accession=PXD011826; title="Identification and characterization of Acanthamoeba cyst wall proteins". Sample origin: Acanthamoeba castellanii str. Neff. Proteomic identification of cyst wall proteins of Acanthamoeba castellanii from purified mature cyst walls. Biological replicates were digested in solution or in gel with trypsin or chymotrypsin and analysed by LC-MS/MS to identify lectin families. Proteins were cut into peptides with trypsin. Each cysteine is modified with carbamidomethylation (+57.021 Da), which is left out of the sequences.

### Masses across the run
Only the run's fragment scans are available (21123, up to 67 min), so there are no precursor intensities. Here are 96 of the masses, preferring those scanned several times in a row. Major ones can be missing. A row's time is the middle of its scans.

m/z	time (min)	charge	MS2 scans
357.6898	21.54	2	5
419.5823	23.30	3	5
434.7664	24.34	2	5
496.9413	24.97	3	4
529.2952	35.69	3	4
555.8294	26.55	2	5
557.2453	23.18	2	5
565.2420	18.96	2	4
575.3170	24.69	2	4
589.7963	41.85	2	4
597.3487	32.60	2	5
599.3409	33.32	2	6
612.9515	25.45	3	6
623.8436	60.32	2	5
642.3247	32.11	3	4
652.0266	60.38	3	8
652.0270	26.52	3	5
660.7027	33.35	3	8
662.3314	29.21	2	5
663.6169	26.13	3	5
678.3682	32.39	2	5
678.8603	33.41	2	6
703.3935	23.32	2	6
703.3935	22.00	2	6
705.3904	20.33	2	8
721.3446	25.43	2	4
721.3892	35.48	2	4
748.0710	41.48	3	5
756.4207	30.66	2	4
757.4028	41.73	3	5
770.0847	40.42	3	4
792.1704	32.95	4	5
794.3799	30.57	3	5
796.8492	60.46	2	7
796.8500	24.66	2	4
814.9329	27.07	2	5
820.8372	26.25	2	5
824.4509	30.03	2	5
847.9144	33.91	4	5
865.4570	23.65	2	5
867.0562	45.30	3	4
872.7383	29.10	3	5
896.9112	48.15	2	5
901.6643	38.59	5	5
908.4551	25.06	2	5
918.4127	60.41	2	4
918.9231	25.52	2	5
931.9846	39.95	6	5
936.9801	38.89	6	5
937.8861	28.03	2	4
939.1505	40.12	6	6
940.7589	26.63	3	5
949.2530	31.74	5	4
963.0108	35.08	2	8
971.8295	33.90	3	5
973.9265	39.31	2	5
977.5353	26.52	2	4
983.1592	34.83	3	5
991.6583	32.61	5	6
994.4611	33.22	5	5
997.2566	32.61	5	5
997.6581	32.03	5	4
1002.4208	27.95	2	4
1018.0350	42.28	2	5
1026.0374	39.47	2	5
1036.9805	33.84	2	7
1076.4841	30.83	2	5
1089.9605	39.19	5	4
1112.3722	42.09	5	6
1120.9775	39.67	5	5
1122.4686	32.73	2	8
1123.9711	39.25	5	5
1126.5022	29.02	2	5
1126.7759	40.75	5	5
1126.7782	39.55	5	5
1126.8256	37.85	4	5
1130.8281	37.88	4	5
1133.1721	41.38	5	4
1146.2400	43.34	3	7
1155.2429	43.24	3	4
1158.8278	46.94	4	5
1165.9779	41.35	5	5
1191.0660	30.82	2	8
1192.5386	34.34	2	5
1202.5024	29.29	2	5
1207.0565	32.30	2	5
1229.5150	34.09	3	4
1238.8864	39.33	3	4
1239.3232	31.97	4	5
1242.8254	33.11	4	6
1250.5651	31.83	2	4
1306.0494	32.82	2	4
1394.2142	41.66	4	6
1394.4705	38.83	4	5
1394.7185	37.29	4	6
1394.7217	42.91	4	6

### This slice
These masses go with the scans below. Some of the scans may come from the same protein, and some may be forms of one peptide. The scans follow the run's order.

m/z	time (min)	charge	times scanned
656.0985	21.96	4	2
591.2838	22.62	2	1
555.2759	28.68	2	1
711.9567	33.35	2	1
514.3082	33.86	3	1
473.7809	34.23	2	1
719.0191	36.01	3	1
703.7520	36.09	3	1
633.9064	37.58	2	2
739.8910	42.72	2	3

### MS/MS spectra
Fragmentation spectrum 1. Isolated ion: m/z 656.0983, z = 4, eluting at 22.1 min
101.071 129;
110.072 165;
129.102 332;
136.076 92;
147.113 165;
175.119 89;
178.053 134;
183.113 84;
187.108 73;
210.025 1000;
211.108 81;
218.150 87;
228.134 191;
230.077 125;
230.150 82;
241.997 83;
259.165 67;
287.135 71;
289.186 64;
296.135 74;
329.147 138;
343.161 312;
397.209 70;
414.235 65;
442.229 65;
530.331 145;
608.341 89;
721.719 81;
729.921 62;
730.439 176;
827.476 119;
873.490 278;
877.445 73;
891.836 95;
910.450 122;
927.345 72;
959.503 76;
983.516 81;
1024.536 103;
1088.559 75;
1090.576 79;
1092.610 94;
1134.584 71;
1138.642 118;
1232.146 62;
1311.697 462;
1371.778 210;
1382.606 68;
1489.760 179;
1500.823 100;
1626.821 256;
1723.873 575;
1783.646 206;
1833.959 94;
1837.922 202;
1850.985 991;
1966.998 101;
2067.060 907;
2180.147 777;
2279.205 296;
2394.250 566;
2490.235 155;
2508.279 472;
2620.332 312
Top hit: TGHYTPIPTGHSPLKRPLDDYVR with an M+1 precursor, fair
Fragment annotation:
ion	m/z
y1	175.119
y7	877.445
y11	1371.778
y12^2+	729.921
y16	1850.985
b3	296.135
b6^2+	329.147
y16-NH3	1833.959
Imm-H	110.072
Imm-Y	136.076

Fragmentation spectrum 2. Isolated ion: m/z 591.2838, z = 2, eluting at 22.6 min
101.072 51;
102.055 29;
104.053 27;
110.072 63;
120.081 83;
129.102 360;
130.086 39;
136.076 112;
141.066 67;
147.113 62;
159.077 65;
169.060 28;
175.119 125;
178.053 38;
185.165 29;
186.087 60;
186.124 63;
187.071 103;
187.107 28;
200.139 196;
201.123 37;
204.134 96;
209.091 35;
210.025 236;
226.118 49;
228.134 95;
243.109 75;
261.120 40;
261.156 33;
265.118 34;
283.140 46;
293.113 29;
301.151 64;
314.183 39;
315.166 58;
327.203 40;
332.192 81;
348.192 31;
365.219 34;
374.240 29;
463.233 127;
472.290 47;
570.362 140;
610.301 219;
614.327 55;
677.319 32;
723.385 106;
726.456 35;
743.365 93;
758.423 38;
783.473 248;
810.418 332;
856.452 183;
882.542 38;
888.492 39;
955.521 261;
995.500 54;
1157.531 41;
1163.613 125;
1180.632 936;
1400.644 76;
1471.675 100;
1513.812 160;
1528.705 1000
Top hit: ADGQSLFMQGK, firm
Fragment annotation:
ion	m/z
y1	147.113
y2	204.134
y3	332.192
y4	463.233
y5	610.301
y6	723.385
y7	810.418
y9	995.500
b2	187.071
y1-H2O	129.102
y1-NH3	130.086
y2-H2O	186.124
y2-NH3	187.107
y3-H2O	314.183
y3-NH3	315.166
b2-H2O	169.060
a2	159.077
int SLF	348.192
Imm-Q	101.072
Imm-M	104.053
Imm-F	120.081
Further peaks fit a co-eluting peptide: NIVIENPEVR, charge 2, m/z 591.83; its peaks: y1 175.119, b2 228.134, b3 327.203, y5 614.327, y6 743.365, y7 856.452, y8 955.521

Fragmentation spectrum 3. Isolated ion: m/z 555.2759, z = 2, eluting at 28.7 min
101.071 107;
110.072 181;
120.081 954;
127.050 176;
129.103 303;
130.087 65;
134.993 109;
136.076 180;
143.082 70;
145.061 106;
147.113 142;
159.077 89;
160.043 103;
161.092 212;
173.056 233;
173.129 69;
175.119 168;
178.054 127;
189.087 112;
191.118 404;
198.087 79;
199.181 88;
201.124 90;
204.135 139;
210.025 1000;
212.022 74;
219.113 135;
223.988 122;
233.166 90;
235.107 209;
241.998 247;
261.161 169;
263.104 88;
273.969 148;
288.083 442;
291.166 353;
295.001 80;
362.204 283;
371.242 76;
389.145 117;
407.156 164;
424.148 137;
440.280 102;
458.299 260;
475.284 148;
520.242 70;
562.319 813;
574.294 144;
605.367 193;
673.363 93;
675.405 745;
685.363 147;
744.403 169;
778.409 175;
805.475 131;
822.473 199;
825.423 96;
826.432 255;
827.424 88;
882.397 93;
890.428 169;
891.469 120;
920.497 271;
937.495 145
Top hit: GDDFLSLASGK, firm
Fragment annotation:
ion	m/z
y1	147.113
y2	204.135
y3	291.166
y4	362.204
y5	475.284
y6	562.319
y7	675.405
y8	822.473
y9	937.495
b2	173.056
b3	288.083
y1-H2O	129.103
y1-NH3	130.087
a2	145.061
Imm-F	120.081

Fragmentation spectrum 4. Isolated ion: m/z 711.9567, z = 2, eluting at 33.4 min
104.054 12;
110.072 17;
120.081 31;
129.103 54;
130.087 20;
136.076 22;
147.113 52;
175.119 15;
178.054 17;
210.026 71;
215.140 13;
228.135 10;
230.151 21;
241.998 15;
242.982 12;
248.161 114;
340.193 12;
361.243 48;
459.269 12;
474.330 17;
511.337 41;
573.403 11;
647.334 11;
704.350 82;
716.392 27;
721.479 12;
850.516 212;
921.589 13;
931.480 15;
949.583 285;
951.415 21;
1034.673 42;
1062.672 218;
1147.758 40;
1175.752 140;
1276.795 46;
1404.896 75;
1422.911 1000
Top hit: RIIQPLEVLLTK, firm
Fragment annotation:
ion	m/z
y1	147.113
y2	248.161
y3	361.243
y4	474.330
y5	573.403
b4	511.337
b6	721.479
b7	850.516
b8	949.583
b9	1062.672
b10	1175.752
b11	1276.795
y1-H2O	129.103
y1-NH3	130.087
y2-H2O	230.151
a8	921.589
a9	1034.673
a10	1147.758
prec	1422.911
int LT	215.140

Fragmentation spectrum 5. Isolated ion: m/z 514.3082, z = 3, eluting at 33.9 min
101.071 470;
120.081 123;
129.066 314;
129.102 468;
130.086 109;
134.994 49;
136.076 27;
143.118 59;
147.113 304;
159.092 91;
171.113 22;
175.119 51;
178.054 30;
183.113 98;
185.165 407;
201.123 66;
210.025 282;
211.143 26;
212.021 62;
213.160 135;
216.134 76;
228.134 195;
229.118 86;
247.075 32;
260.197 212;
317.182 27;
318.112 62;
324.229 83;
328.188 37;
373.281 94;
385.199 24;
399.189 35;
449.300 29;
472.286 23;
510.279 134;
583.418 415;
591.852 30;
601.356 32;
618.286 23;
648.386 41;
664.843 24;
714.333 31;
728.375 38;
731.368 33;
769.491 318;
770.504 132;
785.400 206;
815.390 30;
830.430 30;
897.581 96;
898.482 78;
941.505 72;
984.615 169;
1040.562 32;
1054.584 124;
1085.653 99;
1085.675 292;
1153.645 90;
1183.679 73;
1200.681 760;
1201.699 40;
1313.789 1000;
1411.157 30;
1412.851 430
Top hit: GAVLDTSKWPLLLK, firm
Fragment annotation:
ion	m/z
y1	147.113
y2	260.197
y3	373.281
y5	583.418
y6	769.491
y7^2+	449.300
y8	984.615
y9	1085.675
y11	1313.789
y12	1412.851
b2	129.066
b3	228.134
y1-H2O	129.102
y1-NH3	130.086
y10-NH3	1183.679
y10-H2O^2+	591.852
y11-H2O^2+	648.386
a2	101.071
int AV-CO	143.118
int AV	171.113
int VL-CO	185.165
int LD-CO	201.123
int PL	211.143
int VL	213.160
int SK	216.134
int LD	229.118
int TSK	317.182
int PLL	324.229
int VLD	328.188
Imm-W	159.092

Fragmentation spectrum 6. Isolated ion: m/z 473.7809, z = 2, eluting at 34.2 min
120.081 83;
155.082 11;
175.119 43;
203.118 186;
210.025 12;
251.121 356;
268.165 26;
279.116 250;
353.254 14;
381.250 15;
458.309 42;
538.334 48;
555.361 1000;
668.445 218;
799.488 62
Top hit: FMIPGLLR, firm
Fragment annotation:
ion	m/z
y1	175.119
y4	458.309
y5	555.361
y6	668.445
y7	799.488
b2	279.116
y5-NH3	538.334
a2	251.121
int PG	155.082
int IPG	268.165
int IPGL	381.250
Imm-F	120.081

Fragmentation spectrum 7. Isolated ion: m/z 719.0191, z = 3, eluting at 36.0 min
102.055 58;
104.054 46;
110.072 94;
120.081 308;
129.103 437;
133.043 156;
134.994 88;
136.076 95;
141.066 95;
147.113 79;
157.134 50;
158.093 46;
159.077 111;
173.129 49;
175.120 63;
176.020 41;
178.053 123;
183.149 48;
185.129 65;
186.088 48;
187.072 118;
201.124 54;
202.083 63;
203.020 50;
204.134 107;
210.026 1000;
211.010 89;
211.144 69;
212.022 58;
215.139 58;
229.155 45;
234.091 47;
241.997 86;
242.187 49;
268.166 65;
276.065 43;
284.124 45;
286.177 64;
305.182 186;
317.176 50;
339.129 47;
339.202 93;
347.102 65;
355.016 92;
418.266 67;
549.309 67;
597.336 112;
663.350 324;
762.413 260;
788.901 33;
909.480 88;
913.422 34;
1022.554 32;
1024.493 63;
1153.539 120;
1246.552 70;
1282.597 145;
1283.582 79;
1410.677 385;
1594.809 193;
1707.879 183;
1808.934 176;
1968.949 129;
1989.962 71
Top hit: ADCTLALKEEDFVNMLTGK, firm
Fragment annotation:
ion	m/z
y1	147.113
y2	204.134
y3	305.182
y4	418.266
y5	549.309
y6	663.350
y7	762.413
y8	909.480
y9	1024.493
y10	1153.539
y11	1282.597
y12	1410.677
y14	1594.809
y15	1707.879
y16	1808.934
y17	1968.949
b2	187.072
b3	347.102
b11	1246.552
y1-H2O	129.103
y4-NH3^2+	201.124
y14-H2O^2+	788.901
a2	159.077
int LA-CO	157.134
int LA	185.129
int TL	215.139
int LK	242.187
int TLA-H2O	268.166
int DC	276.065
int TLA	286.177
Imm-E	102.055
Imm-M	104.054
Imm-F	120.081
Imm-C(cam)	133.043

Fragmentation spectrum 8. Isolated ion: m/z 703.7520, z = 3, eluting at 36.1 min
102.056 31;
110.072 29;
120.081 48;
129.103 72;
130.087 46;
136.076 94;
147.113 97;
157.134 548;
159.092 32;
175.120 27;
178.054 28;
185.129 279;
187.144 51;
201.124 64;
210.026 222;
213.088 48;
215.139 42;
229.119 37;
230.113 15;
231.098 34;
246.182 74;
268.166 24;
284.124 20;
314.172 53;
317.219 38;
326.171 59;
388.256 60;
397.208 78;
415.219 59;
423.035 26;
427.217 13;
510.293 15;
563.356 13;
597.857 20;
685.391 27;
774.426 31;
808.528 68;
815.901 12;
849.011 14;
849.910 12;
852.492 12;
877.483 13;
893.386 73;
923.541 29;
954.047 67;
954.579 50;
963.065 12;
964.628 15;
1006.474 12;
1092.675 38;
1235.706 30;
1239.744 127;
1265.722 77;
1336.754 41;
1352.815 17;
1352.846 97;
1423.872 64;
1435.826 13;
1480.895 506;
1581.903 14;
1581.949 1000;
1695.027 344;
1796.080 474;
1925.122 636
Top hit: AIETLTGALFQRPPLIAAVK, firm
Fragment annotation:
ion	m/z
y1	147.113
y2	246.182
y3	317.219
y4	388.256
y8	808.528
y9	964.628
y11	1239.744
y12	1352.846
y13	1423.872
y14	1480.895
y15	1581.949
y16	1695.027
y17	1796.080
y18	1925.122
y18^2+	963.065
b2	185.129
b3	314.172
b4	415.219
y1-H2O	129.103
y1-NH3	130.087
b4-H2O	397.208
b5-H2O	510.293
b9-H2O	852.492
b18-H2O^2+	923.541
a2	157.134
int TL-CO	187.144
int ET-H2O	213.088
int TL	215.139
int TGA	230.113
int ET	231.098
int PPLIAA	563.356
Imm-E	102.056
Imm-F	120.081

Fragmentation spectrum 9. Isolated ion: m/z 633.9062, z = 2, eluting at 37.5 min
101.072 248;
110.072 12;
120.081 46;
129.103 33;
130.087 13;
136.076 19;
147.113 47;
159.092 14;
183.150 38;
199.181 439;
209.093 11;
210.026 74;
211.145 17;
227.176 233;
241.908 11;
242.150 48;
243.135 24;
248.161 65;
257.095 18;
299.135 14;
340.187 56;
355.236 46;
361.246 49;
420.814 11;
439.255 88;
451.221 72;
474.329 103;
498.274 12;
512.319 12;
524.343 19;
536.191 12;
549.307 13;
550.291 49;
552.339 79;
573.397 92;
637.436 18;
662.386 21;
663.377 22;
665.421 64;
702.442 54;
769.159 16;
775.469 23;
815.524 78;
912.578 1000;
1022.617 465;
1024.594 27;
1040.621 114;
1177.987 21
Relative to scan 4, the neutral mass is about 156.10 Da lighter. Recurring here: that scan's y1, y2, y3, y4 and y5. Moved by the same mass: scan 4's b4 to 355.236 (b3 here).
Top hit: IIQPLEVLLTK, firm
Fragment annotation:
ion	m/z
y1	147.113
y2	248.161
y3	361.246
y4	474.329
y5	573.397
y6	702.442
y7	815.524
y8	912.578
b2	227.176
b3	355.236
y1-H2O	129.103
y1-NH3	130.087
y9-H2O	1022.617
b7-H2O	775.469
a2	199.181
int PL-CO	183.150
int PL	211.145
int IQ	242.150
int LE	243.135
int PLE	340.187
int PLEV	439.255
int PLEVL	552.339
int PLEVLL	665.421
Imm-Q	101.072

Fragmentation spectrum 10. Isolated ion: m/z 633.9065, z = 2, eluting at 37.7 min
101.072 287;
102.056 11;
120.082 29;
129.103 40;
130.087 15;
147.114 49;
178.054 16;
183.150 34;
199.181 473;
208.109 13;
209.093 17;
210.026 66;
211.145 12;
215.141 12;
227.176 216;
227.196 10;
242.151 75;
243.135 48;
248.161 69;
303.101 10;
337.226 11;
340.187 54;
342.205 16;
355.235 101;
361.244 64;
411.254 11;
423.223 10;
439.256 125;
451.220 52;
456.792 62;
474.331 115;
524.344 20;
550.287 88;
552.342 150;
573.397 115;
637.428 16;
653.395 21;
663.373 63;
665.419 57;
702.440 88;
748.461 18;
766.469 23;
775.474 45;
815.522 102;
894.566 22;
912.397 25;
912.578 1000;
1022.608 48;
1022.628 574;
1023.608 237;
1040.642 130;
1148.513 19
Same precursor as scan 9 and at about the same time. Shared peaks include scan 9's y1, y2, y3, y4, y5, y6, y7 and y8.
Top hit: IIQPLEVLLTK, firm
Fragment annotation:
ion	m/z
y1	147.114
y2	248.161
y3	361.244
y4	474.331
y5	573.397
y6	702.440
y7	815.522
y8	912.578
y8^2+	456.792
y9	1040.642
b2	227.176
b3	355.235
y1-H2O	129.103
y1-NH3	130.087
y8-H2O	894.566
y9-H2O	1022.628
y9-NH3	1023.608
b3-H2O	337.226
b7-H2O	775.474
a2	199.181
int PL-CO	183.150
int PL	211.145
int LT	215.141
int IQ	242.151
int LE	243.135
int PLE	340.187
int LEV	342.205
int PLEV	439.256
int PLEVL	552.342
int PLEVLL	665.419
Imm-Q	101.072
Imm-E	102.056

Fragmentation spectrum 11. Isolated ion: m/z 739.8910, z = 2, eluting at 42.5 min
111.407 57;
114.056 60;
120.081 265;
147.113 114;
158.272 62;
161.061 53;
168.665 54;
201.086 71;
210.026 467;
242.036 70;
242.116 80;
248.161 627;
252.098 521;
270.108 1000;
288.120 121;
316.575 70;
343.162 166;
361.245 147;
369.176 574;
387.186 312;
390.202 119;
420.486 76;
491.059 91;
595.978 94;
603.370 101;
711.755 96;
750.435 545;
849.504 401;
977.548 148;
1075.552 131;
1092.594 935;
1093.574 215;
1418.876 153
Top hit: [Acetyl]-ASSVDQVFELITK, firm
Fragment annotation:
ion	m/z
y1	147.113
y2	248.161
y3	361.245
y5	603.370
y6	750.435
y7	849.504
y9	1092.594
b1	114.056
b2	201.086
b3	288.120
b4	387.186
y9-NH3	1075.552
b3-H2O	270.108
b4-H2O	369.176
int VDQ	343.162
int FEL	390.202
Imm-F	120.081

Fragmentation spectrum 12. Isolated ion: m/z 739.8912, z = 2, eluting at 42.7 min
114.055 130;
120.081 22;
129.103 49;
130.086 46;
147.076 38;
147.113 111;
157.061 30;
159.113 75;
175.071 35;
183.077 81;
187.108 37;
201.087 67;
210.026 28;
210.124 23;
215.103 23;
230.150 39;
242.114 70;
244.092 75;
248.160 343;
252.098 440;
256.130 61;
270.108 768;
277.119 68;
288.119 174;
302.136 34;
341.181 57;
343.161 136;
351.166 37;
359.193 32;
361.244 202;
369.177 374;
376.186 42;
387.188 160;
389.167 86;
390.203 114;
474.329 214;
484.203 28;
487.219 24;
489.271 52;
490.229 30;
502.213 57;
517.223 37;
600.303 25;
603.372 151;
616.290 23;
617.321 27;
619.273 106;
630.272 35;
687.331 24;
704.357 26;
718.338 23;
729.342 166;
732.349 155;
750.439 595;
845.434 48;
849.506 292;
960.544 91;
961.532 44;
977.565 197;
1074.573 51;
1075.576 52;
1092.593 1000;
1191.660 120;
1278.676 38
Same precursor as scan 11 and at about the same time. Recurring here: that scan's b4, y1, y2, y3, y5, y6, y7 and y9.
Top hit: [Acetyl]-ASSVDQVFELITK, firm
Fragment annotation:
ion	m/z
y1	147.113
y2	248.160
y3	361.244
y4	474.329
y5	603.372
y6	750.439
y7	849.506
y8	977.565
y9	1092.593
y10	1191.660
b1	114.055
b2	201.087
b3	288.119
b4	387.188
b5	502.213
b6	630.272
b7	729.342
y1-H2O	129.103
y1-NH3	130.086
y2-H2O	230.150
y8-NH3	960.544
y9-H2O	1074.573
y9-NH3	1075.576
b2-H2O	183.077
b3-H2O	270.108
b4-H2O	369.177
b5-H2O	484.203
a4	359.193
int SS-CO	147.076
int SS-H2O	157.061
int SV-CO	159.113
int SS	175.071
int SV	187.108
int VD	215.103
int DQ	244.092
int FE	277.119
int SVD	302.136
int VDQ	343.161
int VFE	376.186
int SSVD	389.167
int FEL	390.203
int VFEL	489.271
int DQVF	490.229
Imm-F	120.081

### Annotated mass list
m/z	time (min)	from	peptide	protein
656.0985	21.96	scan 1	TGHYTPIPTGHSPLKRPLDDYVR with an M+1 precursor (uncertain)	rRNA pseudouridine synthase, putative (L8HFL4), if the peptide is right
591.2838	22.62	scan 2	ADGQSLFMQGK	SCP2 sterol transfer family protein (L8GM48)
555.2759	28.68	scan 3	GDDFLSLASGK	SCP2 sterol transfer family protein (L8GM48)
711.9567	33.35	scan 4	RIIQPLEVLLTK	rRNA pseudouridine synthase, putative (L8HFL4)
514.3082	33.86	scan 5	GAVLDTSKWPLLLK	rRNA pseudouridine synthase, putative (L8HFL4)
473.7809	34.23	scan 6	FMIPGLLR	rRNA pseudouridine synthase, putative (L8HFL4)
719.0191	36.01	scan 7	ADCTLALKEEDFVNMLTGK	SCP2 sterol transfer family protein (L8GM48)
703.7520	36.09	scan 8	AIETLTGALFQRPPLIAAVK	rRNA pseudouridine synthase, putative (L8HFL4)
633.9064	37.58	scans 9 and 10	IIQPLEVLLTK	rRNA pseudouridine synthase, putative (L8HFL4)
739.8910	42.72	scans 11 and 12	[Acetyl]-ASSVDQVFELITK	SCP2 sterol transfer family protein (L8GM48)

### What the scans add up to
- Scans 2, 3, 7, 11 and 12: 4 peptides of SCP2 sterol transfer family protein (ACA1_237890, L8GM48). These scans cover residues 2-14, 66-76 and 181-210 of its 237 residues.
- Scans 4, 5, 6, 8, 9 and 10: 5 peptides of rRNA pseudouridine synthase, putative (ACA1_075290, L8HFL4). These scans cover residues 51-64, 179-198, 293-304 and 324-331 of its 523 residues. Scan 1 may belong here too.